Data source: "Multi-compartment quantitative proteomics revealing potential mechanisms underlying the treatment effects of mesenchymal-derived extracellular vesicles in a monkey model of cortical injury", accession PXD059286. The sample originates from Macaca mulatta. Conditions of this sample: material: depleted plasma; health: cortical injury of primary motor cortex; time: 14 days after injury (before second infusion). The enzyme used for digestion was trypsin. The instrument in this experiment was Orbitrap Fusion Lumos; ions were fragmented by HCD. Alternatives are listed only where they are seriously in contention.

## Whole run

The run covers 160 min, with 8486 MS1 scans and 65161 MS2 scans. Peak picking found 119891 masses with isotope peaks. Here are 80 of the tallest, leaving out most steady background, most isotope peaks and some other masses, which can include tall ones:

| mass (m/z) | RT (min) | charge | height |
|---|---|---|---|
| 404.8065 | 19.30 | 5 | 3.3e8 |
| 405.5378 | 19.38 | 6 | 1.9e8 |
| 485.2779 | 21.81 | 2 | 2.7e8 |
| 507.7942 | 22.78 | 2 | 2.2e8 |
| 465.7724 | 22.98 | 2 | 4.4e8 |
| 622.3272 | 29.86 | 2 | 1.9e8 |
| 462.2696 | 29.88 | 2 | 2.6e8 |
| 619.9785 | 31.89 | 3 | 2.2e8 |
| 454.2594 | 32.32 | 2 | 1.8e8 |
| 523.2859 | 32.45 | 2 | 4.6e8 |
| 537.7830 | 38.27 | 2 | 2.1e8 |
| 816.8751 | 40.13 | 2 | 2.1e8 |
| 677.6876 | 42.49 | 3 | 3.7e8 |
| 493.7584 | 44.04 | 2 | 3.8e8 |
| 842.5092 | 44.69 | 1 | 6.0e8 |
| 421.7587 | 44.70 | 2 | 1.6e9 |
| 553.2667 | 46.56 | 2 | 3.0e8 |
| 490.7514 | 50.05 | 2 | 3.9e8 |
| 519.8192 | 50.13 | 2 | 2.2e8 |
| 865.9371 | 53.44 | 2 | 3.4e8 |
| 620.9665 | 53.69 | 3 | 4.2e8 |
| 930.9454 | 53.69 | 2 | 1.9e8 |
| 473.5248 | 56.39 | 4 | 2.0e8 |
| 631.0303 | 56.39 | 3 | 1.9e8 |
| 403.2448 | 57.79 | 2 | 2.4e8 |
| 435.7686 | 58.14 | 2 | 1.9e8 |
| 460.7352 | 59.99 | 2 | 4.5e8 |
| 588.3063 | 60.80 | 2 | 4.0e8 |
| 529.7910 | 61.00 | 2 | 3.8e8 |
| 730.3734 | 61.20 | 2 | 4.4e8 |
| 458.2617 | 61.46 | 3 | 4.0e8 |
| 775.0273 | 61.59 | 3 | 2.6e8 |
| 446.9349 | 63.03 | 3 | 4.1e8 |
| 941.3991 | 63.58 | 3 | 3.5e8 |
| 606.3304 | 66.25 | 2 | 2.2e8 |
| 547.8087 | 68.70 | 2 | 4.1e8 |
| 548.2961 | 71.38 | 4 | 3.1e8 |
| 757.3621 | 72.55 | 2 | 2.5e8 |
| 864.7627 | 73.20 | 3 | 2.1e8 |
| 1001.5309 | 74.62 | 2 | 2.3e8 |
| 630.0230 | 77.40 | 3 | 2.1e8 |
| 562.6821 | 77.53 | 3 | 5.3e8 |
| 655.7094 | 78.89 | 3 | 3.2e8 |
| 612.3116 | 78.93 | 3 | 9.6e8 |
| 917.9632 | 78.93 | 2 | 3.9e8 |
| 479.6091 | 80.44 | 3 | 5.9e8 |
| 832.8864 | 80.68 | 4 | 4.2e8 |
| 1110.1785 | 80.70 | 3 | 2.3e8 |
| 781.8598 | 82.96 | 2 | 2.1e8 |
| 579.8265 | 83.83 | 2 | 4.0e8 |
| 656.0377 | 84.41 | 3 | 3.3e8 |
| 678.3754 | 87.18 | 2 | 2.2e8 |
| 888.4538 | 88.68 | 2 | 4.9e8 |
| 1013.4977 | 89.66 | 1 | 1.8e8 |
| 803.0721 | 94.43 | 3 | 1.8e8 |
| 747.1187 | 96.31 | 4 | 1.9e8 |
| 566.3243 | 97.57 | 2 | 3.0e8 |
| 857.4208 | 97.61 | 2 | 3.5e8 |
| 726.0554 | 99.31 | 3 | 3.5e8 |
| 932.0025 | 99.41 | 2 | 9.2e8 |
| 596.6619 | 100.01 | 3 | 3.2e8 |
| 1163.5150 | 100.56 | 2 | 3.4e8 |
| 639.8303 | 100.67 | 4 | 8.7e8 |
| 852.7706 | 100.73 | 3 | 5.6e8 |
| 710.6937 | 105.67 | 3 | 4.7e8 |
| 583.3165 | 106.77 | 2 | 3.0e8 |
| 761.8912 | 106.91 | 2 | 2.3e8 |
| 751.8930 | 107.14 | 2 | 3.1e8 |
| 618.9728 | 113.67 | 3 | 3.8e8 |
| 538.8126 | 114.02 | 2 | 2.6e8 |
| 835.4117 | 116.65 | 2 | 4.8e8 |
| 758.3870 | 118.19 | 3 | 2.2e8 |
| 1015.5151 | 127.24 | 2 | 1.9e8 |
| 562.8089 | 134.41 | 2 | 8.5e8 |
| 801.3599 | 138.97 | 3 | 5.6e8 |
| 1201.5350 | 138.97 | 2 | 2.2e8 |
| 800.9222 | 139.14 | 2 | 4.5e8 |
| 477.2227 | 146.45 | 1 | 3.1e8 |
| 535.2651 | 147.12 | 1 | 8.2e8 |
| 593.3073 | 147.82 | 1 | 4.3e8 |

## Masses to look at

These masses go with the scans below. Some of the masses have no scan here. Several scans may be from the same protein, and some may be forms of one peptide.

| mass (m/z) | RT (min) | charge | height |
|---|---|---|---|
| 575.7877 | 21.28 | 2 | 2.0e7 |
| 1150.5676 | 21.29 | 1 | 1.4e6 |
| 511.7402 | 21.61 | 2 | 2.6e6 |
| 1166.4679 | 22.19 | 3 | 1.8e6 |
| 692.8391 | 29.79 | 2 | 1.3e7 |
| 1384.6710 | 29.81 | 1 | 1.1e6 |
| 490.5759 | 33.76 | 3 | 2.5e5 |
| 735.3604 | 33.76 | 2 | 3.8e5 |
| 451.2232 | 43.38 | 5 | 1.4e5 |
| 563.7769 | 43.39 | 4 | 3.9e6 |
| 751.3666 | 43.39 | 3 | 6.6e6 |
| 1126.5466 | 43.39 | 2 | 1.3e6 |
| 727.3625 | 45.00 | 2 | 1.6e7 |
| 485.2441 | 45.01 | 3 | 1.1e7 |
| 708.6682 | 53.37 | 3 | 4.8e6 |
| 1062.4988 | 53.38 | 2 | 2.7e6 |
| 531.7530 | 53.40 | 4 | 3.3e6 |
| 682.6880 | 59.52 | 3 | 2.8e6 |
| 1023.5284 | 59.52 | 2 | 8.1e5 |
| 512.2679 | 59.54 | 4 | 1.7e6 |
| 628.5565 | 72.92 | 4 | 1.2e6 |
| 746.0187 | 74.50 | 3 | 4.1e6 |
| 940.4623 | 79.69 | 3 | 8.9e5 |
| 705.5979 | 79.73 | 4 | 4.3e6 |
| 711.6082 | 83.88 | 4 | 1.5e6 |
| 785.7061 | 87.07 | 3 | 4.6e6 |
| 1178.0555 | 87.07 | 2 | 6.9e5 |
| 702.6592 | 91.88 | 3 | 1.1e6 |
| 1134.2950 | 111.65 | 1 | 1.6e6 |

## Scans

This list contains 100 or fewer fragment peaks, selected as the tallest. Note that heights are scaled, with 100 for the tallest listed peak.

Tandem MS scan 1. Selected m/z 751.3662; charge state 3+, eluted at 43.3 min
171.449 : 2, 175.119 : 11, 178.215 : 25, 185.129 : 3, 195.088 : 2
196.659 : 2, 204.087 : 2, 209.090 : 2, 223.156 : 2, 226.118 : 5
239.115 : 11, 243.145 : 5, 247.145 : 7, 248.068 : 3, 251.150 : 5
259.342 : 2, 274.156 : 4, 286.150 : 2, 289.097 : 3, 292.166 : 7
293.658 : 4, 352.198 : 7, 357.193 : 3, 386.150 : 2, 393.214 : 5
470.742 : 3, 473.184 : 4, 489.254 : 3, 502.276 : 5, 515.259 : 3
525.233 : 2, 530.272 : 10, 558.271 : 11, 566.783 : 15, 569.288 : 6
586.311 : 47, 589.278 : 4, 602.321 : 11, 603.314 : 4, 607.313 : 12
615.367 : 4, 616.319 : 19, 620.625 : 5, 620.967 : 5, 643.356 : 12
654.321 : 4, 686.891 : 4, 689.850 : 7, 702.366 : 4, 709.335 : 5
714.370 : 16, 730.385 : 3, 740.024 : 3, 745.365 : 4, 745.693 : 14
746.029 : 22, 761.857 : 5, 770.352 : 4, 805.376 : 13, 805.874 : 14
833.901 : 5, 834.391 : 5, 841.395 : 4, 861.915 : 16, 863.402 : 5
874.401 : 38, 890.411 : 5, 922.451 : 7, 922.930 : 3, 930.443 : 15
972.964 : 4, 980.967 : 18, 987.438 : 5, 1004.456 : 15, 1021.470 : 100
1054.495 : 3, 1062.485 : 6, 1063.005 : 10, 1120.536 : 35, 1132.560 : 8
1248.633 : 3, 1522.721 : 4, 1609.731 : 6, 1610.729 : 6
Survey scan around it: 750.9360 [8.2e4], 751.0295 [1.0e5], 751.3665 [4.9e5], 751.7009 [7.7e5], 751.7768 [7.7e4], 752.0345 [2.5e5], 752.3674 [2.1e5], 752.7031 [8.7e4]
Fragment assignments:
m/z 1021.470: y7
m/z 586.311: y4
m/z 874.401: y6
m/z 1120.536: y8
m/z 746.029: parent-NH3+++ isotope
m/z 616.319: b10++
m/z 980.967: y15++
m/z 714.370: y5
m/z 861.915: y13++
m/z 1004.456: b8
m/z 930.443: y14++
m/z 566.783: b9++
m/z 745.693: parent-NH3+++
m/z 805.874: y12++ isotope
m/z 805.376: y12++
m/z 643.356: b5
m/z 607.313: b10-H2O++
m/z 175.119: y1
m/z 239.115: internal TH
m/z 558.271: b9-NH3++
m/z 530.272: b4
m/z 1132.560: b9
m/z 292.166: b2
m/z 247.145: internal VF
m/z 689.850: b11++
m/z 352.198: internal THL
m/z 1610.729: y12 isotope
m/z 569.288: y4-NH3
m/z 1609.731: y12
m/z 243.145: internal NK
m/z 987.438: b8-NH3
m/z 393.214: b3
m/z 226.118: internal QP
m/z 833.901: b13++
m/z 502.276: a4
m/z 890.411: b7
m/z 251.150: internal HL
m/z 761.857: y11++
m/z 274.156: b2-H2O
m/z 745.365: parent-H2O+++
m/z 615.367: a5
m/z 1522.721: y11
m/z 293.658: y4++
m/z 489.254: y3
m/z 515.259: internal YTHL
m/z 730.385: b6
m/z 1248.633: y9
m/z 248.068: internal SC[Carbamidomethyl]
m/z 289.097: internal C[Carbamidomethyl]Q
m/z 223.156: internal HL-CO
m/z 386.150: internal C[Carbamidomethyl]QP
m/z 286.150: y2-NH3
ID: KYTHLSC[Carbamidomethyl]NKVFC[Carbamidomethyl]QPWQR
Conf.: 99%

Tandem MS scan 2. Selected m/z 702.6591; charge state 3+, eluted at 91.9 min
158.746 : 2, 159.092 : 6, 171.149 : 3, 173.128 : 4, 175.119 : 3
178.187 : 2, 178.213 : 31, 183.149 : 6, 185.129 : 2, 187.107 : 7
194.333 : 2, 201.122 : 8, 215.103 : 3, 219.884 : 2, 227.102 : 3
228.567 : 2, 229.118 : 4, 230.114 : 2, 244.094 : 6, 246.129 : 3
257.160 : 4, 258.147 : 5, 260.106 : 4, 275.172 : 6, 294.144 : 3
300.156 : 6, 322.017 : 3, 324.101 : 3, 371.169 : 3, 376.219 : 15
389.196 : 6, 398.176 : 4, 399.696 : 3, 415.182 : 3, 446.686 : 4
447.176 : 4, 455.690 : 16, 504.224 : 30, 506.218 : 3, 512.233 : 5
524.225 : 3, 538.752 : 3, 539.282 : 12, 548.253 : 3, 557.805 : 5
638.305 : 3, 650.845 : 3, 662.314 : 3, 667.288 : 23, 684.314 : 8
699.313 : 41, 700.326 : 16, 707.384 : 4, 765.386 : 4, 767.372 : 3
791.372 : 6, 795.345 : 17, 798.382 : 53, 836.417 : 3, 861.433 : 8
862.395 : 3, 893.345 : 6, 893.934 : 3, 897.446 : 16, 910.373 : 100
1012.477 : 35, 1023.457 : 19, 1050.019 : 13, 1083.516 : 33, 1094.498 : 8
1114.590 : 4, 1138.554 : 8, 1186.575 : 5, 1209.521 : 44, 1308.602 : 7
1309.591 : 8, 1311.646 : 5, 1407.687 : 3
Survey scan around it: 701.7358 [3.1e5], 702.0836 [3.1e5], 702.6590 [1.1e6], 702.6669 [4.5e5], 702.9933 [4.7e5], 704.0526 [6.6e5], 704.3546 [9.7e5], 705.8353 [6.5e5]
Fragment assignments:
m/z 910.373: b7
m/z 798.382: y6
m/z 1209.521: b10
m/z 699.313: y5
m/z 1012.477: y8
m/z 1083.516: y9
m/z 504.224: b4
m/z 667.288: b5
m/z 1023.457: b8
m/z 795.345: b6
m/z 897.446: y7
m/z 455.690: b7++
m/z 376.219: y3
m/z 539.282: y4
m/z 1094.498: b9
m/z 201.122: internal DL-CO
m/z 187.107: internal DV-CO
m/z 389.196: b3
m/z 300.156: internal DLA
m/z 893.345: b7-NH3
m/z 244.094: internal QD
m/z 275.172: y2
m/z 258.147: y2-NH3
m/z 512.233: b8++
m/z 398.176: b6++
m/z 229.118: internal DL
m/z 447.176: b7-NH3++
m/z 446.686: b7-H2O++
m/z 257.160: y2-H2O
m/z 260.106: internal VC[Carbamidomethyl]
m/z 415.182: internal DLAD
m/z 399.696: y6++
m/z 324.101: internal C[Carbamidomethyl]Y
m/z 215.103: internal DV
m/z 230.114: internal TQ
m/z 185.129: internal LA
ID: RTMDYQDLADVVC[Carbamidomethyl]YTQK
Conf.: 99%

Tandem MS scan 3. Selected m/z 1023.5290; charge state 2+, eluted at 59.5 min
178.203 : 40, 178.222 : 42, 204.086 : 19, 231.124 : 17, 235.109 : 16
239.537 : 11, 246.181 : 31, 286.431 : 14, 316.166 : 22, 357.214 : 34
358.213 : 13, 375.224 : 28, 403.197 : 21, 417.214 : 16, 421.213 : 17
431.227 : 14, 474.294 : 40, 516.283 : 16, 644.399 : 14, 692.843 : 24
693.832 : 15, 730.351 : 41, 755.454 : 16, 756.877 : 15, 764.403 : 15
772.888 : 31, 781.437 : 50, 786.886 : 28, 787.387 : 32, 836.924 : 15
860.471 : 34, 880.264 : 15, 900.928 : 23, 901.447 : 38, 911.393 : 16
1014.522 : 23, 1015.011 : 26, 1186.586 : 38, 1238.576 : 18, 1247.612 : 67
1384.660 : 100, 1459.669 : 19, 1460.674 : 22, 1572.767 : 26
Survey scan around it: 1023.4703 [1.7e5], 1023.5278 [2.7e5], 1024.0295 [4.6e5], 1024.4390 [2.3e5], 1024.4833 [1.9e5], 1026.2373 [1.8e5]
Fragment assignments:
m/z 1384.660: y13
m/z 1247.612: y12
m/z 781.437: b7-H2O
m/z 730.351: b14++
m/z 474.294: y4
m/z 1186.586: b11
m/z 860.471: y8
m/z 357.214: y3-H2O
m/z 787.387: b15++ isotope
m/z 246.181: y2
m/z 786.886: b15++
m/z 375.224: y3
m/z 1015.011: parent-NH3++
m/z 1572.767: b15
m/z 692.843: y13++
m/z 900.928: b17++
m/z 1014.522: parent-H2O++
m/z 1460.674: b14 isotope
m/z 316.166: b3-H2O
m/z 403.197: b4-H2O
m/z 1459.669: b14
m/z 421.213: b4
m/z 235.109: b2
m/z 516.283: b5-H2O
m/z 756.877: y14++
m/z 644.399: y6
ID: FSVSLKHGNTDSEGIVEVK
Conf.: 99%

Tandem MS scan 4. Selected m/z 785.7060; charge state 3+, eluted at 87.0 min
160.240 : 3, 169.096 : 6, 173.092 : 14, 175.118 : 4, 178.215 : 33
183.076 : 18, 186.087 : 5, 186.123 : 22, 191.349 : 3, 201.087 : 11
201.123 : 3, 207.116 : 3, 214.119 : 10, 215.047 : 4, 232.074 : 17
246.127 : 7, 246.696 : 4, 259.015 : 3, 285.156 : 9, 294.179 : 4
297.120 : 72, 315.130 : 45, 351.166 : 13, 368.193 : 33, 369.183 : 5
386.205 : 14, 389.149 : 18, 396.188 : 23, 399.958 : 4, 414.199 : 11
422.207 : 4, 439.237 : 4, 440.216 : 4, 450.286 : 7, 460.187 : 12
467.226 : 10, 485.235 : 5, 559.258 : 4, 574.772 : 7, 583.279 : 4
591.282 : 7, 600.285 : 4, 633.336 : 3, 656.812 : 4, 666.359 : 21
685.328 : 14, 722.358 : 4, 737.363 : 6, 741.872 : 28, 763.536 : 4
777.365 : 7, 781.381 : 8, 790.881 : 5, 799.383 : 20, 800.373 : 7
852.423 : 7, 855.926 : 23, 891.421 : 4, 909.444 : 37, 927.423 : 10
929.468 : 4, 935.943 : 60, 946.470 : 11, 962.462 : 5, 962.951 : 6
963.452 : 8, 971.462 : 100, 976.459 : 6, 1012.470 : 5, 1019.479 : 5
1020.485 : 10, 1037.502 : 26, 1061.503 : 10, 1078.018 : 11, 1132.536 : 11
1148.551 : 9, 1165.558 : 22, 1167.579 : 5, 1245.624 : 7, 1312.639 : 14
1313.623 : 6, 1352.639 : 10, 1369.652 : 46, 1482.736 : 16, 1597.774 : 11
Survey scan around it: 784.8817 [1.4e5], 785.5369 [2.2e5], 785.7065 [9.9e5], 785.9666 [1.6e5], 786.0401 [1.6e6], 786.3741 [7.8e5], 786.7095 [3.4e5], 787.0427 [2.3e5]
Fragment assignments:
m/z 971.462: y17++
m/z 297.120: b3-H2O
m/z 935.943: y16++
m/z 1369.652: y12
m/z 315.130: b3
m/z 909.444: y8
m/z 741.872: y13++
m/z 1037.502: y9
m/z 855.926: y15++
m/z 396.188: b4-H2O
m/z 1165.558: y10
m/z 186.123: internal NV-CO
m/z 666.359: y5
m/z 799.383: y14++
m/z 389.149: internal C[Carbamidomethyl]LD
m/z 183.076: b2-H2O
m/z 232.074: internal AC[Carbamidomethyl]
m/z 1482.736: y13
m/z 173.092: a2
m/z 1312.639: y11
m/z 386.205: a4
m/z 685.328: y12++
m/z 460.187: internal AC[Carbamidomethyl]LD
m/z 414.199: b4
m/z 1078.018: y19++
m/z 1597.774: y14
m/z 201.087: b2
m/z 214.119: internal NV
m/z 467.226: b5-H2O
m/z 1020.485: y9-NH3
m/z 927.423: y16-NH3++
m/z 285.156: internal ANV
m/z 963.452: y17-NH3++ isotope
m/z 781.381: y6
m/z 852.423: y7
m/z 450.286: y3
m/z 574.772: y10-NH3++
m/z 962.951: y17-NH3++
m/z 186.087: internal AN
m/z 485.235: b5
m/z 962.462: y17-H2O++
m/z 656.812: y11++
m/z 583.279: y10++
m/z 294.179: y2
ID: EANVAC[Carbamidomethyl]LDLGFQQGADSERFK
Conf.: 99%

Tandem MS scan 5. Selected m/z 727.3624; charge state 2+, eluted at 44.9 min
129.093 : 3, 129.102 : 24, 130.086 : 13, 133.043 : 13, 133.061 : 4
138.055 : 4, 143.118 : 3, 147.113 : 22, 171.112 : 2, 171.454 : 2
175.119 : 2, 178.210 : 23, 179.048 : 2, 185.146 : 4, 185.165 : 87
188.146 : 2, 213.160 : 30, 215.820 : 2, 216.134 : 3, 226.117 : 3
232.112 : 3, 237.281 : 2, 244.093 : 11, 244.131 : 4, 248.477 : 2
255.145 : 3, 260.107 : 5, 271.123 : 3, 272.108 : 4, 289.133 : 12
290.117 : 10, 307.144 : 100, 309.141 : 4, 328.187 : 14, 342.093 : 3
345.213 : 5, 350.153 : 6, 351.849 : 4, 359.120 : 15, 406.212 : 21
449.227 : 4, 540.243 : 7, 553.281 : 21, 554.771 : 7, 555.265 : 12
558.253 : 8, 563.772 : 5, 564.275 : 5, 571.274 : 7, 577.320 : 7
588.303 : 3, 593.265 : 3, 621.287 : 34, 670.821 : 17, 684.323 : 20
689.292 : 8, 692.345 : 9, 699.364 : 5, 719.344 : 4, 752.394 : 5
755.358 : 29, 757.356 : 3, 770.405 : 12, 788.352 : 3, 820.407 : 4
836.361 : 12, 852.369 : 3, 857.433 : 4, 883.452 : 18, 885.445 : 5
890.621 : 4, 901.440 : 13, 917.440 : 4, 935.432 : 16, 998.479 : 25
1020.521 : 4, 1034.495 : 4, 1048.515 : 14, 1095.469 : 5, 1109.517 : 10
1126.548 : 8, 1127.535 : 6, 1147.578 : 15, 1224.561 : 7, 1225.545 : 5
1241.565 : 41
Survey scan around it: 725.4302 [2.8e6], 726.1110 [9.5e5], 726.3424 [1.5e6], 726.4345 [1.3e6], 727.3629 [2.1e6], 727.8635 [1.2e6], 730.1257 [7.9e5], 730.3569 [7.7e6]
Fragment assignments:
m/z 307.144: y2
m/z 185.165: a2
m/z 1241.565: y10
m/z 621.287: y10++
m/z 213.160: b2
m/z 755.358: y6
m/z 998.479: y8
m/z 129.102: y1-H2O
m/z 147.113: y1
m/z 406.212: y3
m/z 553.281: y4
m/z 684.323: y5
m/z 883.452: y7
m/z 670.821: y11++
m/z 359.120: internal DQD
m/z 1147.578: b10
m/z 1048.515: b9
m/z 328.187: b3
m/z 130.086: y1-NH3
m/z 901.440: b8
m/z 133.043: imm C(cam)
m/z 770.405: b7
m/z 555.265: y9-NH3++
m/z 289.133: y2-H2O
m/z 244.093: internal DQ
m/z 290.117: y2-NH3
m/z 1109.517: y9-NH3
m/z 1126.548: y9
m/z 554.771: y9-H2O++
m/z 571.274: b5
m/z 350.153: internal AMF
m/z 752.394: b7-H2O
m/z 564.275: y9++ isotope
m/z 260.107: internal VC[Carbamidomethyl]
m/z 563.772: y9++
m/z 699.364: b6
m/z 244.131: internal DK
m/z 1020.521: a9
m/z 216.134: internal DK-CO
m/z 232.112: internal VC[Carbamidomethyl]-CO
ID: LVDQDKAMFVC[Carbamidomethyl]K
Conf.: 99%

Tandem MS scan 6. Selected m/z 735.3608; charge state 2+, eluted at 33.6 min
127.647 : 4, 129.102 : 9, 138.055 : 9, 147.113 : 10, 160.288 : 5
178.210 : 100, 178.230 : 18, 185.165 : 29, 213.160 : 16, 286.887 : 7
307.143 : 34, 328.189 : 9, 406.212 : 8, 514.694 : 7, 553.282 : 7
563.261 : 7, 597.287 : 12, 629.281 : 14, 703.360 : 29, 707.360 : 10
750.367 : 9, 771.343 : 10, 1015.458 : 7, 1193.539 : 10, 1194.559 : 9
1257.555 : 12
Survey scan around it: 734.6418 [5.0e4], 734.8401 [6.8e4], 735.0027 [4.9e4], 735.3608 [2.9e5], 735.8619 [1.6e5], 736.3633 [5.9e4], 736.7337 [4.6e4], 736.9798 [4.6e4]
Relative to scan 5, the neutral mass is about 16.00 Da heavier. Recurring here: scan 5's b2, b3, y1, y2, y3 and y4. Shifted by that mass, divided by the ion's charge: that scan's y6 to 771.343, y10 to 1257.555, y10++ to 629.281.
Fragment assignments:
m/z 307.143: y2
m/z 703.360: parent-CH4SO++
m/z 185.165: a2
m/z 213.160: b2
m/z 629.281: y10++
m/z 1257.555: y10
m/z 597.287: y10-CH4SO++
m/z 147.113: y1
m/z 771.343: y6
m/z 328.189: b3
m/z 129.102: y1-H2O
m/z 406.212: y3
m/z 553.282: y4
m/z 563.261: y9-NH3++
ID: LVDQDKAM[Oxidation]FVC[Carbamidomethyl]K
Conf.: 99%

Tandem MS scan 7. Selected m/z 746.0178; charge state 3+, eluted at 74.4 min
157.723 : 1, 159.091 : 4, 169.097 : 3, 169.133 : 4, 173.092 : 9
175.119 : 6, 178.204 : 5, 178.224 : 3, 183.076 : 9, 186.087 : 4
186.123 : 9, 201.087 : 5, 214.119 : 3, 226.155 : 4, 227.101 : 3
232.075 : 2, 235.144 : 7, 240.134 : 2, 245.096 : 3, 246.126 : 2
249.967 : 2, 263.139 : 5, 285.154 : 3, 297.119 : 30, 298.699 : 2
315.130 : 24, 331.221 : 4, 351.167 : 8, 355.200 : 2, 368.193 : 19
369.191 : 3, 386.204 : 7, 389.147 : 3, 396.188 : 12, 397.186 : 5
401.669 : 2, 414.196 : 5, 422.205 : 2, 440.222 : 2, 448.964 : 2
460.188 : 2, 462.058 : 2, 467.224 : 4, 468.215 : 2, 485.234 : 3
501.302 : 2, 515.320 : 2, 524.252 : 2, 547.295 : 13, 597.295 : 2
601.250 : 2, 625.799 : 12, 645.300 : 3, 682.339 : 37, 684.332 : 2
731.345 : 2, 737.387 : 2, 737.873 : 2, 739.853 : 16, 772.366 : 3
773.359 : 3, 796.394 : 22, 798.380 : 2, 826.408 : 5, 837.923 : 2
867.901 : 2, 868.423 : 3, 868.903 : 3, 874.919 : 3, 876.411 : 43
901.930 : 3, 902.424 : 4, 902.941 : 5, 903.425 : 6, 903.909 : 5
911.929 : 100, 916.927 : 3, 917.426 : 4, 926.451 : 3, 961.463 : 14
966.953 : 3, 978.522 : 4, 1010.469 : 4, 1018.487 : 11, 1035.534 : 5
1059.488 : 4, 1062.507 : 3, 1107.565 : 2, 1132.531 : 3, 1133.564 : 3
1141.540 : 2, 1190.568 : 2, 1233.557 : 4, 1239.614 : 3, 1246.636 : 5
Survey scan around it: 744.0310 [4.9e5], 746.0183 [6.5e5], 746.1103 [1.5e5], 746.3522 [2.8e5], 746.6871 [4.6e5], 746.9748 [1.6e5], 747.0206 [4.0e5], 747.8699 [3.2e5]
Fragment assignments:
m/z 911.929: y16++
m/z 876.411: y15++
m/z 682.339: y12++
m/z 297.119: b3-H2O
m/z 315.130: b3
m/z 796.394: y14++
m/z 739.853: y13++
m/z 961.463: y17++
m/z 547.295: y4
m/z 396.188: b4-H2O
m/z 625.799: y11++
m/z 1018.487: y18++
m/z 173.092: a2
m/z 183.076: b2-H2O
m/z 186.123: internal NV-CO
m/z 386.204: a4
m/z 175.119: y1
m/z 201.087: b2
m/z 414.196: b4
m/z 331.221: y2
m/z 1233.557: y11-NH3
m/z 467.224: b5-H2O
m/z 186.087: internal AN
m/z 214.119: internal NV
m/z 485.234: b5
m/z 389.147: internal C[Carbamidomethyl]LD
m/z 773.359: y7-NH3
m/z 645.300: y5-NH3
m/z 772.366: y7-H2O
m/z 285.154: internal ANV
m/z 867.901: y15-NH3++
m/z 731.345: y13-NH3++
m/z 232.075: internal AC[Carbamidomethyl]
m/z 460.188: internal AC[Carbamidomethyl]LD
ID: EANVAC[Carbamidomethyl]LDLGFQQGADSERR
Conf.: 99%

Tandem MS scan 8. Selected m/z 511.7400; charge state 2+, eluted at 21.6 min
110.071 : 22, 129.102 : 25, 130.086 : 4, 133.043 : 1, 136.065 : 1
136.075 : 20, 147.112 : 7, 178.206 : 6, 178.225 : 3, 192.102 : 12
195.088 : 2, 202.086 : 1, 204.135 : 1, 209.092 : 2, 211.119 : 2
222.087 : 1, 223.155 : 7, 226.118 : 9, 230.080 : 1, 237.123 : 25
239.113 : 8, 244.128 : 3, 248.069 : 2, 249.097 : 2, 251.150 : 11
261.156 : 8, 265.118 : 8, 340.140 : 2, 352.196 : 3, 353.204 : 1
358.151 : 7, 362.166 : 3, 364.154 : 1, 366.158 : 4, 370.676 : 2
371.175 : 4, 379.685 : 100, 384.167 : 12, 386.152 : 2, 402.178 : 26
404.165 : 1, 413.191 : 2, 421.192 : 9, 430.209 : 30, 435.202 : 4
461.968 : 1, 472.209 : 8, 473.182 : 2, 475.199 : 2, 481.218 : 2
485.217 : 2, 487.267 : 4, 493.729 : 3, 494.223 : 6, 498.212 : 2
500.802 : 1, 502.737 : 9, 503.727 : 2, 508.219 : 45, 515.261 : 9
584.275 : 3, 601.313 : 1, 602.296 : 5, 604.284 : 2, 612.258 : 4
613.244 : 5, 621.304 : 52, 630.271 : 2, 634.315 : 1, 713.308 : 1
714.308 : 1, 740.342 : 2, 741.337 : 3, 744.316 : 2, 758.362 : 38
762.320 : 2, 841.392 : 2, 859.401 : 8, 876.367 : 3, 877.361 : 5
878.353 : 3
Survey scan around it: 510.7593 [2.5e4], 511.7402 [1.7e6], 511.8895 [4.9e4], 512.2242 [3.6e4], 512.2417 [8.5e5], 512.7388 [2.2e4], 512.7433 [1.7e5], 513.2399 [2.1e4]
Fragment assignments:
m/z 379.685: y6++
m/z 621.304: y5
m/z 508.219: y4
m/z 758.362: y6
m/z 430.209: y7++
m/z 402.178: b3
m/z 129.102: y1-H2O
m/z 237.123: a2
m/z 110.071: imm H
m/z 136.075: imm Y
m/z 384.167: b3-H2O
m/z 251.150: internal HL
m/z 502.737: parent-H2O++
m/z 515.261: b4
m/z 239.113: internal TH
m/z 261.156: y2
m/z 265.118: b2
m/z 147.112: y1
m/z 223.155: internal HL-CO
m/z 602.296: b5
m/z 130.086: y1-NH3
m/z 371.175: y6-NH3++
m/z 487.267: a4
m/z 876.367: b7
m/z 352.196: internal THL
m/z 741.337: y6-NH3
m/z 244.128: y2-NH3
m/z 762.320: b6
m/z 248.069: internal SC[Carbamidomethyl]
m/z 498.212: internal HLSC[Carbamidomethyl]
m/z 841.392: y7-H2O
m/z 744.316: b6-H2O
m/z 370.676: y6-H2O++
m/z 475.199: internal LSC[Carbamidomethyl]N
m/z 211.119: internal TH-CO
m/z 133.043: imm C(cam)
ID: YTHLSC[Carbamidomethyl]NK
Conf.: 99%

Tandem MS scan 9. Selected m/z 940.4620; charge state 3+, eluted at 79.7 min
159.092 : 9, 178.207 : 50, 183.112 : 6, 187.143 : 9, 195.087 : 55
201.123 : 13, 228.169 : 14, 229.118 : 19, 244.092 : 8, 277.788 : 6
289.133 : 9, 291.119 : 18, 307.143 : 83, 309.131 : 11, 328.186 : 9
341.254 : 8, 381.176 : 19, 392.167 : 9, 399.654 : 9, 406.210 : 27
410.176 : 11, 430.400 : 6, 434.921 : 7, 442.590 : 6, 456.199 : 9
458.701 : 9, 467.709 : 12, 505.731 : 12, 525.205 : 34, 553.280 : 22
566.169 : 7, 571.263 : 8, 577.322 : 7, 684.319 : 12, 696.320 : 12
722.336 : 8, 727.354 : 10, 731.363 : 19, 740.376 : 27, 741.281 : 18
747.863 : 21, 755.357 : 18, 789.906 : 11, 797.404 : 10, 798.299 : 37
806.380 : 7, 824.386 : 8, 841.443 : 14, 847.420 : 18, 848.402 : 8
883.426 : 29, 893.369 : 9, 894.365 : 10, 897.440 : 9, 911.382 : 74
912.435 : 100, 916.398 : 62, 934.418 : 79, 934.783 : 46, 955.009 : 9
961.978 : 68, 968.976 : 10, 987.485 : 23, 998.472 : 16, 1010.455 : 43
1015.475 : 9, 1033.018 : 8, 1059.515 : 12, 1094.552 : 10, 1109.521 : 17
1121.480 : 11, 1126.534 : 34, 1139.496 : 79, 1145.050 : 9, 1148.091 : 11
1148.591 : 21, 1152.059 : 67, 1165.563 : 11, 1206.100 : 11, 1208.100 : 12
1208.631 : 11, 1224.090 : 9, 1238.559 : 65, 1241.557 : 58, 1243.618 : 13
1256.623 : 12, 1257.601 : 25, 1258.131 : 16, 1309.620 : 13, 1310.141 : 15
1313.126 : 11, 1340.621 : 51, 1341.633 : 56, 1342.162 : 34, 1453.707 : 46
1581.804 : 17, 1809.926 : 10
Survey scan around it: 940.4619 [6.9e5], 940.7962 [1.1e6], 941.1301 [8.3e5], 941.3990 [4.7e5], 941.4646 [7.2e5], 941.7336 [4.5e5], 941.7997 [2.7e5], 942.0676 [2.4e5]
Relative to scan 5, this peptide measures about 1365.65 Da heavier. Shared peaks include that scan's y2, y3, y4, y5, y6, y8, y9 and y10.
Fragment assignments:
m/z 307.143: y2
m/z 1139.496: b11
m/z 911.382: b9
m/z 1238.559: b12
m/z 1241.557: y10
m/z 1341.633: y24++
m/z 195.087: b2
m/z 1340.621: y11
m/z 1453.707: y12
m/z 934.783: parent-NH3+++
m/z 1010.455: b10
m/z 798.299: b8
m/z 525.205: b5
m/z 1126.534: y9
m/z 406.210: y3
m/z 740.376: b14++
m/z 553.280: y4
m/z 1148.591: y20++ isotope
m/z 229.118: internal VE
m/z 731.363: b14-H2O++
m/z 847.420: b16++
m/z 291.119: b3-H2O
m/z 741.281: b7
m/z 755.357: y6
m/z 1109.521: y9-NH3
m/z 1581.804: y13
m/z 998.472: y8
m/z 228.169: internal VK
m/z 201.123: internal VE-CO
m/z 1059.515: b20-H2O++
m/z 684.319: y5
m/z 505.731: b10++
m/z 789.906: b15++
m/z 1148.091: y20++
m/z 410.176: b4
m/z 1313.126: y23++
m/z 309.131: b3
m/z 1121.480: b11-H2O
m/z 1809.926: y15
m/z 894.365: b9-NH3
m/z 727.354: y12++
m/z 968.976: b18++
m/z 399.654: b8++
m/z 893.369: b9-H2O
m/z 289.133: y2-H2O
m/z 328.186: internal VEV
m/z 456.199: b9++
m/z 392.167: b4-H2O
m/z 955.009: y16++
m/z 1033.018: b19++
m/z 341.254: internal VKL
m/z 244.092: internal DQ
ID: HGNTDSEGIVEVKLVDQDKAMFVC[Carbamidomethyl]K
Conf.: 99%

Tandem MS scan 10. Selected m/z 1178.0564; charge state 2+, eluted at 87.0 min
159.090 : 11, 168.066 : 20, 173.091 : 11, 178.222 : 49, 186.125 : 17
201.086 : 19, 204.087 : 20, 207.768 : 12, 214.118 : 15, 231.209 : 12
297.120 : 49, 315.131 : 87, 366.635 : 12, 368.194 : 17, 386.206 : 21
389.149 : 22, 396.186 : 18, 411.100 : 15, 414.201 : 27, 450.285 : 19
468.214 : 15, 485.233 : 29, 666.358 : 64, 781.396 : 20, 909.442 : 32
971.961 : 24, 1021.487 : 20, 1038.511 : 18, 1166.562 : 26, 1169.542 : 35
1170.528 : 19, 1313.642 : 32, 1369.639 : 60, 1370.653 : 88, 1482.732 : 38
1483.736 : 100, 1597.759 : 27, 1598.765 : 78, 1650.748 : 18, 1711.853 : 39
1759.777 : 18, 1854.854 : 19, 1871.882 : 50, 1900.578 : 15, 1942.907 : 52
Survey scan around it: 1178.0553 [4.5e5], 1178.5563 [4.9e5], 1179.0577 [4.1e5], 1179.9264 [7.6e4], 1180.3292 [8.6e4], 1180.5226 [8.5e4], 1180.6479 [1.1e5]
Same neutral mass as scan 4, at another charge and at about the same time. Recurring here: scan 4's b5, y3, y5, y6, y8, y12, y13 and y14.
Fragment assignments:
m/z 1370.653: y12 isotope
m/z 315.131: b3
m/z 666.358: y5
m/z 1369.639: y12
m/z 297.120: b3-H2O
m/z 1482.732: y13
m/z 1169.542: parent-NH3++
m/z 909.442: y8
m/z 485.233: b5
m/z 414.201: b4
m/z 1597.759: y14
m/z 389.149: internal C[Carbamidomethyl]LD
m/z 386.206: a4
m/z 781.396: y6
m/z 201.086: b2
m/z 450.285: y3
m/z 1759.777: b17-NH3
m/z 396.186: b4-H2O
m/z 186.125: internal NV-CO
m/z 214.118: internal NV
m/z 468.214: b5-NH3
m/z 173.091: a2
ID: EANVAC[Carbamidomethyl]LDLGFQQGADSERFK
Conf.: 99%

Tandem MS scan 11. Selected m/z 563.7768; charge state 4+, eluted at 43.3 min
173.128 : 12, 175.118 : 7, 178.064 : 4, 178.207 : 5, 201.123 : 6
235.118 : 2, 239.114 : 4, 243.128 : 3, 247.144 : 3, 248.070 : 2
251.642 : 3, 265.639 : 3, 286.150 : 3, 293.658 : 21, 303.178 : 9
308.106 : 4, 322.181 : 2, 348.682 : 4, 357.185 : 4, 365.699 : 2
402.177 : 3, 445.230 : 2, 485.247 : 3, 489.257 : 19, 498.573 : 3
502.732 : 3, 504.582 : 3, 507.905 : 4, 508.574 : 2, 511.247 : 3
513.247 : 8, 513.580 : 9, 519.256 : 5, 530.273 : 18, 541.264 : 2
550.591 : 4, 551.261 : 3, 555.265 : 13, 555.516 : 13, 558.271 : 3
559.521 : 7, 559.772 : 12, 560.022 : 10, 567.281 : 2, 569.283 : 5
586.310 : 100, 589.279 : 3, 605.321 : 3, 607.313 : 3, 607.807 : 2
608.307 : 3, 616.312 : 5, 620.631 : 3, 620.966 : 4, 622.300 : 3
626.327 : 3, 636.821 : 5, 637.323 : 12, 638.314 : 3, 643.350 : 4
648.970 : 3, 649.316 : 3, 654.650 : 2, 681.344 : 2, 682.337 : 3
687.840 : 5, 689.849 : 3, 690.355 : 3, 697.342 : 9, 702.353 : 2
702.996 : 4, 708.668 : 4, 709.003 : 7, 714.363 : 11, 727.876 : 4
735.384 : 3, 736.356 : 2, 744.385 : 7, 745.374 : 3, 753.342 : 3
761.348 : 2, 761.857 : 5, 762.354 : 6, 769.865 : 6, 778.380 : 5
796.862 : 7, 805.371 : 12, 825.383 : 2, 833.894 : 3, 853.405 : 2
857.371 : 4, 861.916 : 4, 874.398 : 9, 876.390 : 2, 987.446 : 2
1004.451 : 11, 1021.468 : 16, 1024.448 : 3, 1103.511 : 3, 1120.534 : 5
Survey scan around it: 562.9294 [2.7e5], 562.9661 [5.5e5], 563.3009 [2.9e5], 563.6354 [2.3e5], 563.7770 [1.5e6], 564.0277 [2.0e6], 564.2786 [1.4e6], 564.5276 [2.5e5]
The same neutral mass as scan 1, at another charge and at about the same time. The peaks in common include that scan's y4++, y5, y6, y7, y8, y11++, y12++ and y13++.
Fragment assignments:
m/z 586.310: y4
m/z 293.658: y4++
m/z 489.257: y3
m/z 530.273: b4
m/z 1021.468: y7
m/z 173.128: internal LS-CO
m/z 805.371: y12++
m/z 559.772: parent-NH3++++ isotope
m/z 714.363: y5
m/z 560.022: parent-NH3++++ 2nd isotope
m/z 303.178: y2
m/z 874.398: y6
m/z 697.342: y5-NH3
m/z 513.580: b12+++
m/z 513.247: b4-NH3
m/z 559.521: parent-NH3++++
m/z 709.003: y16+++ isotope
m/z 175.118: y1
m/z 796.862: y12-NH3++
m/z 762.354: y11++ isotope
m/z 201.123: internal LS
m/z 769.865: b12++
m/z 761.857: y11++
m/z 1120.534: y8
m/z 569.283: y4-NH3
m/z 616.312: b10++
m/z 857.371: y6-NH3
m/z 239.114: internal TH
m/z 620.966: y14+++ isotope
m/z 308.106: internal FC[Carbamidomethyl]
m/z 357.185: b6-NH3++
m/z 708.668: y16+++
m/z 861.916: y13++
m/z 643.350: b5
m/z 402.177: internal YTH
m/z 753.342: y11-NH3++
m/z 502.732: b8++
m/z 558.271: b9-NH3++
m/z 265.639: b4++
m/z 608.307: b10-NH3++ isotope
m/z 690.355: b11++ isotope
m/z 247.144: internal VF
m/z 626.327: b5-NH3
m/z 833.894: b13++
m/z 620.631: y14+++
m/z 286.150: y2-NH3
m/z 1103.511: y8-NH3
m/z 689.849: b11++
m/z 607.313: b10-H2O++
m/z 825.383: b13-NH3++
m/z 365.699: b6++
m/z 853.405: y13-NH3++
m/z 322.181: b5++
m/z 761.348: b12-NH3++
m/z 607.807: b10-NH3++
m/z 248.070: internal SC[Carbamidomethyl]
ID: KYTHLSC[Carbamidomethyl]NKVFC[Carbamidomethyl]QPWQR
Conf.: 99%

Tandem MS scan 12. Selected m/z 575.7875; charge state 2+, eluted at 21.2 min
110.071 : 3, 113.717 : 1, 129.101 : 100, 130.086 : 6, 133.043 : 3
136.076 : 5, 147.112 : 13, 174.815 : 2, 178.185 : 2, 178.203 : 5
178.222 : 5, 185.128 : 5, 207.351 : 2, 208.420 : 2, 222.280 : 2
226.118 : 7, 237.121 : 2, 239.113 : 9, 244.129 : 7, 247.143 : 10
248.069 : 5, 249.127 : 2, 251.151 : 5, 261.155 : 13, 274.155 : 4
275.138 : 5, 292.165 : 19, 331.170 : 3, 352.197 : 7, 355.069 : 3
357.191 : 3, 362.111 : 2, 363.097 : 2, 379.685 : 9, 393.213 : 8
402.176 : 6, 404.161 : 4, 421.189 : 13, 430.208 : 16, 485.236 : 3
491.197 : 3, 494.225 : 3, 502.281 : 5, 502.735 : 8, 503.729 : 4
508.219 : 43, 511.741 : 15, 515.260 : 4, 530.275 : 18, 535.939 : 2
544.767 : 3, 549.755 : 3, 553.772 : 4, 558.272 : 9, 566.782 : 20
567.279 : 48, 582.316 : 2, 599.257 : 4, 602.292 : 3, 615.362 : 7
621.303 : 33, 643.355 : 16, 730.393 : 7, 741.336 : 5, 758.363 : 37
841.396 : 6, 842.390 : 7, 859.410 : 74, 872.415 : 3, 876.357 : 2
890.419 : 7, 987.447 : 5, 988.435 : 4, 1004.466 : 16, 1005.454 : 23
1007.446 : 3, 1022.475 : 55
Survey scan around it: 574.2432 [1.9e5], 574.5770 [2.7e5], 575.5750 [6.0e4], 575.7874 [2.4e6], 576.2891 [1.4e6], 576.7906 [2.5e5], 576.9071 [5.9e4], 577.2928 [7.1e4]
Relative to scan 8, this peptide measures about 128.10 Da heavier. Shared peaks include scan 8's y1, y2, y4, y5, y6, y6++ and y7++. Moved by the same mass: that scan's b2 to 393.213 (b3 here), b3 to 530.275 (b4 here), b4 to 643.355 (b5 here), b5 to 730.393 (b6 here), b6 to 890.419 (b7 here).
Fragment assignments:
m/z 129.101: y1-H2O
m/z 859.410: y7
m/z 1022.475: y8
m/z 567.279: parent-NH3++
m/z 508.219: y4
m/z 758.363: y6
m/z 621.303: y5
m/z 1005.454: y8-NH3
m/z 566.782: parent-H2O++
m/z 292.165: b2
m/z 530.275: b4
m/z 1004.466: b8
m/z 430.208: y7++
m/z 643.355: b5
m/z 511.741: y8++
m/z 147.112: y1
m/z 261.155: y2
m/z 421.189: y3
m/z 239.113: internal TH
m/z 379.685: y6++
m/z 393.213: b3
m/z 502.735: b8++
m/z 890.419: b7
m/z 842.390: y7-NH3
m/z 244.129: y2-NH3
m/z 730.393: b6
m/z 352.197: internal THL
m/z 615.362: a5
m/z 130.086: y1-NH3
m/z 402.176: internal YTH
m/z 841.396: y7-H2O
m/z 275.138: b2-NH3
m/z 987.447: b8-NH3
m/z 248.069: internal SC[Carbamidomethyl]
m/z 741.336: y6-NH3
m/z 136.076: imm Y
m/z 502.281: a4
m/z 251.151: internal HL
m/z 274.155: b2-H2O
m/z 515.260: internal YTHL
m/z 404.161: y3-NH3
m/z 491.197: y4-NH3
m/z 494.225: b8-NH3++
m/z 872.415: b7-H2O
m/z 110.071: imm H
m/z 133.043: imm C(cam)
m/z 362.111: internal SC[Carbamidomethyl]N
ID: KYTHLSC[Carbamidomethyl]NK
Conf.: 99%

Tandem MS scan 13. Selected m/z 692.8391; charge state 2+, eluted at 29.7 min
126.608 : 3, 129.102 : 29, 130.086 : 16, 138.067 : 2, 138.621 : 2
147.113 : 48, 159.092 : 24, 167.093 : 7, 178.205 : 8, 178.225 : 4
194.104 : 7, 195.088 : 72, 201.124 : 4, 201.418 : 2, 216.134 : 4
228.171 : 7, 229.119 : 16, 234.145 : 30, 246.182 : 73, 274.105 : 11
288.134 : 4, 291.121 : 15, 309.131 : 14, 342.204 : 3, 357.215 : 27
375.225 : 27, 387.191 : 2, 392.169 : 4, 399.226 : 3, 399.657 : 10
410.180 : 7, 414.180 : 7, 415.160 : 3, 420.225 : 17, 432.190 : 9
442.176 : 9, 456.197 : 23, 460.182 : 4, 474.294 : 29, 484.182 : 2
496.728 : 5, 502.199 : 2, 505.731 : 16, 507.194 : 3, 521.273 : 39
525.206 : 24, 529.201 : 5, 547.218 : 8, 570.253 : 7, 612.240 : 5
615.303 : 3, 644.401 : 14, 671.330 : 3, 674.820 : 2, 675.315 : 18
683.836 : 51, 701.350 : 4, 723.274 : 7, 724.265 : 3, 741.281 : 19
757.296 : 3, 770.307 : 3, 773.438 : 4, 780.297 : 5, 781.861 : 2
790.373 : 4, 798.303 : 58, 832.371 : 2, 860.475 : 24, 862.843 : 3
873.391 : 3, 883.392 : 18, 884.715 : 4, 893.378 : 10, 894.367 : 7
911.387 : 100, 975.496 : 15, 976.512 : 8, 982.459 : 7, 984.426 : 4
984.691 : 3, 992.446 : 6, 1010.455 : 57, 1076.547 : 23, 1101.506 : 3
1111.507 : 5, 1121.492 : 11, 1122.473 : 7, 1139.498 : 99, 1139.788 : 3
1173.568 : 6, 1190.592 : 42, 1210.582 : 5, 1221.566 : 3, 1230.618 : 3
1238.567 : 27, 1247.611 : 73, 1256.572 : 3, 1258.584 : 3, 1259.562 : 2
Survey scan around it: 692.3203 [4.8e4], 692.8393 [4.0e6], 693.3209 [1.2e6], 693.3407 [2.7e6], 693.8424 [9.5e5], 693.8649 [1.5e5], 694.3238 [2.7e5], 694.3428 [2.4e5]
Relative to scan 3, this peptide measures about 661.38 Da lighter. Recurring here: that scan's y2, y3, y4, y6, y8 and y12. Shifted by that mass, divided by the ion's charge: scan 3's b11 to 525.206 (b5 here), b14 to 798.303 (b8 here), b14++ to 399.657 (b8++ here), b15 to 911.387 (b9 here), b15++ to 456.197 (b9++ here).
Fragment assignments:
m/z 911.387: b9
m/z 1139.498: b11
m/z 246.182: y2
m/z 1247.611: y12
m/z 195.088: b2
m/z 798.303: b8
m/z 1010.455: b10
m/z 683.836: parent-H2O++
m/z 147.113: y1
m/z 1190.592: y11
m/z 474.294: y4
m/z 129.102: y1-H2O
m/z 375.225: y3
m/z 1238.567: b12
m/z 357.215: y3-H2O
m/z 525.206: b5
m/z 860.475: y8
m/z 456.197: b9++
m/z 1076.547: y10
m/z 741.281: b7
m/z 883.392: a9
m/z 229.119: internal VE
m/z 505.731: b10++
m/z 130.086: y1-NH3
m/z 291.121: b3-H2O
m/z 975.496: y9
m/z 644.401: y6
m/z 309.131: b3
m/z 1121.492: b11-H2O
m/z 274.105: internal SEG
m/z 893.378: b9-H2O
m/z 399.657: b8++
m/z 228.171: y2-H2O
m/z 570.253: b11++
m/z 410.180: b4
m/z 982.459: a10
m/z 1122.473: b11-NH3
m/z 723.274: b7-H2O
m/z 894.367: b9-NH3
m/z 167.093: a2
m/z 992.446: b10-H2O
m/z 1173.568: y11-NH3
m/z 1111.507: a11
m/z 780.297: b8-H2O
m/z 612.240: b6
m/z 496.728: b10-H2O++
m/z 392.169: b4-H2O
m/z 773.438: y7
m/z 201.124: internal VE-CO
m/z 615.303: y12-H2O++
m/z 507.194: b5-H2O
m/z 342.204: internal IVE
m/z 770.307: a8
m/z 399.226: internal EGIV
m/z 387.191: internal SEGI
ID: HGNTDSEGIVEVK
Conf.: 99%

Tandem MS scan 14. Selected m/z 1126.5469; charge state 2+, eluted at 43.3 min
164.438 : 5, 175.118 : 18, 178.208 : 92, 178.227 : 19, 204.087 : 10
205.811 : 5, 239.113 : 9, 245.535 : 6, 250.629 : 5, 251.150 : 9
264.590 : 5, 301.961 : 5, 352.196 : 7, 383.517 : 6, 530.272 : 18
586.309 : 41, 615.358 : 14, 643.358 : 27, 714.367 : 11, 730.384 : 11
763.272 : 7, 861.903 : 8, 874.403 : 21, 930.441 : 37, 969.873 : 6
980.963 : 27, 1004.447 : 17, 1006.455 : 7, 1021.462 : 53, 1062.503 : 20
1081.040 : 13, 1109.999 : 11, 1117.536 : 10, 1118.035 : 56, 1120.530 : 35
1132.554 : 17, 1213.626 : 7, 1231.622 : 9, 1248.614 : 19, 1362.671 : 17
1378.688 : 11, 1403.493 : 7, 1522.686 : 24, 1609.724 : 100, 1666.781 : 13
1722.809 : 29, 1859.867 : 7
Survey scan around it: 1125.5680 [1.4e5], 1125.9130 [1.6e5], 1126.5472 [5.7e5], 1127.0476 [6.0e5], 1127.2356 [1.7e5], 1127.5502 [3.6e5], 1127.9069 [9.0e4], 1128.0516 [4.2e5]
Same neutral mass as scan 11, in a different charge state and at about the same time. Recurring here: that scan's b5, y1, y4, y5, y6, y7, y8 and y13++.
Fragment assignments:
m/z 1609.724: y12
m/z 1118.035: parent-NH3++
m/z 1021.462: y7
m/z 586.309: y4
m/z 930.441: y14++
m/z 1120.530: y8
m/z 1722.809: y13
m/z 980.963: y15++
m/z 643.358: b5
m/z 1522.686: y11
m/z 874.403: y6
m/z 1062.503: y16++
m/z 1248.614: y9
m/z 175.118: y1
m/z 530.272: b4
m/z 1362.671: y10
m/z 1132.554: b9
m/z 1004.447: b8
m/z 615.358: a5
m/z 1666.781: b13
m/z 714.367: y5
m/z 730.384: b6
m/z 1378.688: b11
m/z 1117.536: parent-H2O++
m/z 251.150: internal HL
m/z 1231.622: b10
m/z 239.113: internal TH
m/z 861.903: y13++
m/z 352.196: internal THL
m/z 1859.867: y14
m/z 1213.626: b10-H2O
ID: KYTHLSC[Carbamidomethyl]NKVFC[Carbamidomethyl]QPWQR
Conf.: 99%

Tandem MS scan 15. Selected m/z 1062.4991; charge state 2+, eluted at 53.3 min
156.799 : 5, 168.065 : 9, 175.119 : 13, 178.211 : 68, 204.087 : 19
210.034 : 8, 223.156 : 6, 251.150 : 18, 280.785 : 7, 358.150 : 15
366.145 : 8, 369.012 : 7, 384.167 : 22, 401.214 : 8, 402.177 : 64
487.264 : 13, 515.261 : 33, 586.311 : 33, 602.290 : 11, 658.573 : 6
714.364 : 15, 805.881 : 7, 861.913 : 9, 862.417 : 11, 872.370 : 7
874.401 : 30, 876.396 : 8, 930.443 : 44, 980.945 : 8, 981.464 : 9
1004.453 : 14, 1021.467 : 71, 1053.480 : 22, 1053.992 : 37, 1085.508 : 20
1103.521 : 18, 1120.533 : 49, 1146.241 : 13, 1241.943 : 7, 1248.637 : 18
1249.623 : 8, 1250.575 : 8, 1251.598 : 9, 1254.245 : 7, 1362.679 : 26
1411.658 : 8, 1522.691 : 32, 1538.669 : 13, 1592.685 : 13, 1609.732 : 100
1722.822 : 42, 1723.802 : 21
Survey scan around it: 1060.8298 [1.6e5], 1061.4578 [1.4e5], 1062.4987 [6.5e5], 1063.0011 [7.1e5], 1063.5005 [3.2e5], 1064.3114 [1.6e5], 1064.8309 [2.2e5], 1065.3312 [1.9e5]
Compared with scan 1, this peptide measures about 128.09 Da lighter. Shared peaks include that scan's y6, y7, y8, y9, y11, y12, y13++ and y14++. Shifted by that mass: scan 1's b4 to 402.177 (b3 here), b5 to 515.261 (b4 here), b6 to 602.290 (b5 here), b9 to 1004.453 (b8 here).
Fragment assignments:
m/z 1609.732: y12
m/z 1021.467: y7
m/z 402.177: b3
m/z 1120.533: y8
m/z 930.443: y14++
m/z 1722.822: y13
m/z 1053.992: parent-NH3++
m/z 586.311: y4
m/z 515.261: b4
m/z 1522.691: y11
m/z 874.401: y6
m/z 1362.679: y10
m/z 384.167: b3-H2O
m/z 1053.480: parent-H2O++
m/z 1085.508: b9-H2O
m/z 1248.637: y9
m/z 1103.521: b9
m/z 251.150: internal HL
m/z 714.364: y5
m/z 1004.453: b8
m/z 487.264: a4
m/z 1592.685: y12-NH3
m/z 175.119: y1
m/z 1538.669: b12
m/z 862.417: y13++ isotope
m/z 602.290: b5
m/z 861.913: y13++
m/z 1250.575: b10
m/z 223.156: internal HL-CO
ID: YTHLSC[Carbamidomethyl]NKVFC[Carbamidomethyl]QPWQR
Conf.: 99%

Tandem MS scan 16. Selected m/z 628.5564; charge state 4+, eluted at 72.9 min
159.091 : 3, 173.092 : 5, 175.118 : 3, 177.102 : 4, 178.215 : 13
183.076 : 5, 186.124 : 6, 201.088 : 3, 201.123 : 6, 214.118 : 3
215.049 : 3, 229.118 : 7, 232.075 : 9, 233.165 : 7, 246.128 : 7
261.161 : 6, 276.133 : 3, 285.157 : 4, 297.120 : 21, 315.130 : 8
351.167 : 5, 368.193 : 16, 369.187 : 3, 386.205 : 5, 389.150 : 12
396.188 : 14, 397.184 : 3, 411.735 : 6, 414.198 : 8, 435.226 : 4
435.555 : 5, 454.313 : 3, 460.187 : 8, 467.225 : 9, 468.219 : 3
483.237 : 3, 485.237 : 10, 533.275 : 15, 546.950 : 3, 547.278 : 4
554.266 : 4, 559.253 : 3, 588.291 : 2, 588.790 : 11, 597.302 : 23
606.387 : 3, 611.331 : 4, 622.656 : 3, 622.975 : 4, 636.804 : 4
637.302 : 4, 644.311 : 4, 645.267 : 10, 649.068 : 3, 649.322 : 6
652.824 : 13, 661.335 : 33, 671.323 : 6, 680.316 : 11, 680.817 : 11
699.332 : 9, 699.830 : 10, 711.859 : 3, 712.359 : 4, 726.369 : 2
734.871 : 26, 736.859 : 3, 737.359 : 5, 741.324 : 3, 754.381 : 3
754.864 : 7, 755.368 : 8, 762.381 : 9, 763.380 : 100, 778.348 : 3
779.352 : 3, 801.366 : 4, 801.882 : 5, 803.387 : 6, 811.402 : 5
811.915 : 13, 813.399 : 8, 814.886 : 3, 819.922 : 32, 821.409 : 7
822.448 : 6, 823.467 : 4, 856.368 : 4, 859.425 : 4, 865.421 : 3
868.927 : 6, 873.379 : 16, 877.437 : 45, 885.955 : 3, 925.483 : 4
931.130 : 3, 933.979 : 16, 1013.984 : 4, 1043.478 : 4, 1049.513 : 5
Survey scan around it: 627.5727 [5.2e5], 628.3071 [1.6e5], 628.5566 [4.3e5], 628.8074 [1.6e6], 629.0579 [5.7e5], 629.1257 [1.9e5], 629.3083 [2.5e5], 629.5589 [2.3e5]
Relative to scan 7, this peptide measures about 275.16 Da heavier. The peaks in common include scan 7's b2, b3, b4 and b5. Shifted by that mass, divided by the ion's charge: scan 7's y2 to 606.387 (y4 here), y11++ to 763.380 (y13++ here), y12++ to 819.922 (y14++ here), y13++ to 877.437 (y15++ here), y14++ to 933.979 (y16++ here).
Fragment assignments:
m/z 763.380: y13++
m/z 877.437: y15++
m/z 661.335: y11++
m/z 819.922: y14++
m/z 734.871: y12++
m/z 597.302: y10++
m/z 297.120: b3-H2O
m/z 933.979: y16++
m/z 873.379: b8
m/z 533.275: y9++
m/z 396.188: b4-H2O
m/z 652.824: y11-NH3++
m/z 389.150: internal C[Carbamidomethyl]LD
m/z 588.790: y10-NH3++
m/z 645.267: b6
m/z 485.237: b5
m/z 232.075: internal AC[Carbamidomethyl]
m/z 467.225: b5-H2O
m/z 315.130: b3
m/z 414.198: b4
m/z 460.187: internal AC[Carbamidomethyl]LD
m/z 755.368: y13-NH3++ isotope
m/z 754.864: y13-NH3++
m/z 229.118: internal LD
m/z 868.927: y15-NH3++
m/z 186.124: internal NV-CO
m/z 201.123: internal LD-CO
m/z 411.735: y6++
m/z 386.205: a4
m/z 183.076: b2-H2O
m/z 811.402: y14-NH3++
m/z 1049.513: y18++
m/z 173.092: a2
m/z 1013.984: y17++
m/z 1043.478: b10
m/z 285.157: internal ANV
m/z 546.950: y14+++
m/z 606.387: y4
m/z 276.133: internal FQ
m/z 214.118: internal NV
m/z 754.381: y13-H2O++
m/z 741.324: b7-NH3
m/z 201.088: b2
ID: EANVAC[Carbamidomethyl]LDLGFQQGADSERRFK
Conf.: 99%

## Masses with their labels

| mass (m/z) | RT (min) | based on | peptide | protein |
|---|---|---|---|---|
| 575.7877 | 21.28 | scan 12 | KYTHLSC[Carbamidomethyl]NK | Complement factor I (G7MTM3) |
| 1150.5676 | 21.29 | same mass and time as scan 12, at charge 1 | KYTHLSC[Carbamidomethyl]NK | Complement factor I (G7MTM3) |
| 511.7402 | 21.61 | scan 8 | YTHLSC[Carbamidomethyl]NK | Complement factor I (G7MTM3) |
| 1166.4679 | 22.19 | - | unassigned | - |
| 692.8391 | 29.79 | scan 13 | HGNTDSEGIVEVK | Complement factor I (G7MTM3) |
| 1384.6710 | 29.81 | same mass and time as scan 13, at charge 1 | HGNTDSEGIVEVK | Complement factor I (G7MTM3) |
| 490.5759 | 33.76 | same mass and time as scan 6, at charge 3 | LVDQDKAM[Oxidation]FVC[Carbamidomethyl]K | Complement factor I (G7MTM3) |
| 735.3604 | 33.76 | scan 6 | LVDQDKAM[Oxidation]FVC[Carbamidomethyl]K | Complement factor I (G7MTM3) |
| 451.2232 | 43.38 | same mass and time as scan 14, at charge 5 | KYTHLSC[Carbamidomethyl]NKVFC[Carbamidomethyl]QPWQR | Complement factor I (G7MTM3) |
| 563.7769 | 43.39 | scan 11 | KYTHLSC[Carbamidomethyl]NKVFC[Carbamidomethyl]QPWQR | Complement factor I (G7MTM3) |
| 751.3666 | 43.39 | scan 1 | KYTHLSC[Carbamidomethyl]NKVFC[Carbamidomethyl]QPWQR | Complement factor I (G7MTM3) |
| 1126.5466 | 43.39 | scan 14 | KYTHLSC[Carbamidomethyl]NKVFC[Carbamidomethyl]QPWQR | Complement factor I (G7MTM3) |
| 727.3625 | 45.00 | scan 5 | LVDQDKAMFVC[Carbamidomethyl]K | Complement factor I (G7MTM3) |
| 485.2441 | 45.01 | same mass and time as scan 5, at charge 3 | LVDQDKAMFVC[Carbamidomethyl]K | Complement factor I (G7MTM3) |
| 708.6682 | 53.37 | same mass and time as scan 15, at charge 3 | YTHLSC[Carbamidomethyl]NKVFC[Carbamidomethyl]QPWQR | Complement factor I (G7MTM3) |
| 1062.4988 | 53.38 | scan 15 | YTHLSC[Carbamidomethyl]NKVFC[Carbamidomethyl]QPWQR | Complement factor I (G7MTM3) |
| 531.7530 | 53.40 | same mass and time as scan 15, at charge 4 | YTHLSC[Carbamidomethyl]NKVFC[Carbamidomethyl]QPWQR | Complement factor I (G7MTM3) |
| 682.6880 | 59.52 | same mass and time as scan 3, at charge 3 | FSVSLKHGNTDSEGIVEVK | Complement factor I (G7MTM3) |
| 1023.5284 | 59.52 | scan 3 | FSVSLKHGNTDSEGIVEVK | Complement factor I (G7MTM3) |
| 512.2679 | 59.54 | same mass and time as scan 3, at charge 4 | FSVSLKHGNTDSEGIVEVK | Complement factor I (G7MTM3) |
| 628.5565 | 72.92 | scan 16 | EANVAC[Carbamidomethyl]LDLGFQQGADSERRFK | Complement factor I (G7MTM3) |
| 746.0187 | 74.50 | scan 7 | EANVAC[Carbamidomethyl]LDLGFQQGADSERR | Complement factor I (G7MTM3) |
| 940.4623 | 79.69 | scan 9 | HGNTDSEGIVEVKLVDQDKAMFVC[Carbamidomethyl]K | Complement factor I (G7MTM3) |
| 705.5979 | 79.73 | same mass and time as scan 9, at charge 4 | HGNTDSEGIVEVKLVDQDKAMFVC[Carbamidomethyl]K | Complement factor I (G7MTM3) |
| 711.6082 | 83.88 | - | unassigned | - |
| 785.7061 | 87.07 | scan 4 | EANVAC[Carbamidomethyl]LDLGFQQGADSERFK | a variant or close relative of Complement factor I (G7MTM3) |
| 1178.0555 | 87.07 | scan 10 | EANVAC[Carbamidomethyl]LDLGFQQGADSERFK | a variant or close relative of Complement factor I (G7MTM3) |
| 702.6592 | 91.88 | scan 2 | RTMDYQDLADVVC[Carbamidomethyl]YTQK | Complement factor I (G7MTM3) |
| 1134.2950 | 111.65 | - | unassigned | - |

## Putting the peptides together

- Scans 1, 2, 3, 4, 5, 6, 7, 8, 9, 10, 11, 12, 13, 14, 15 and 16: 12 peptides of Complement factor I (EGK_16010, G7MTM3) or of its close relatives.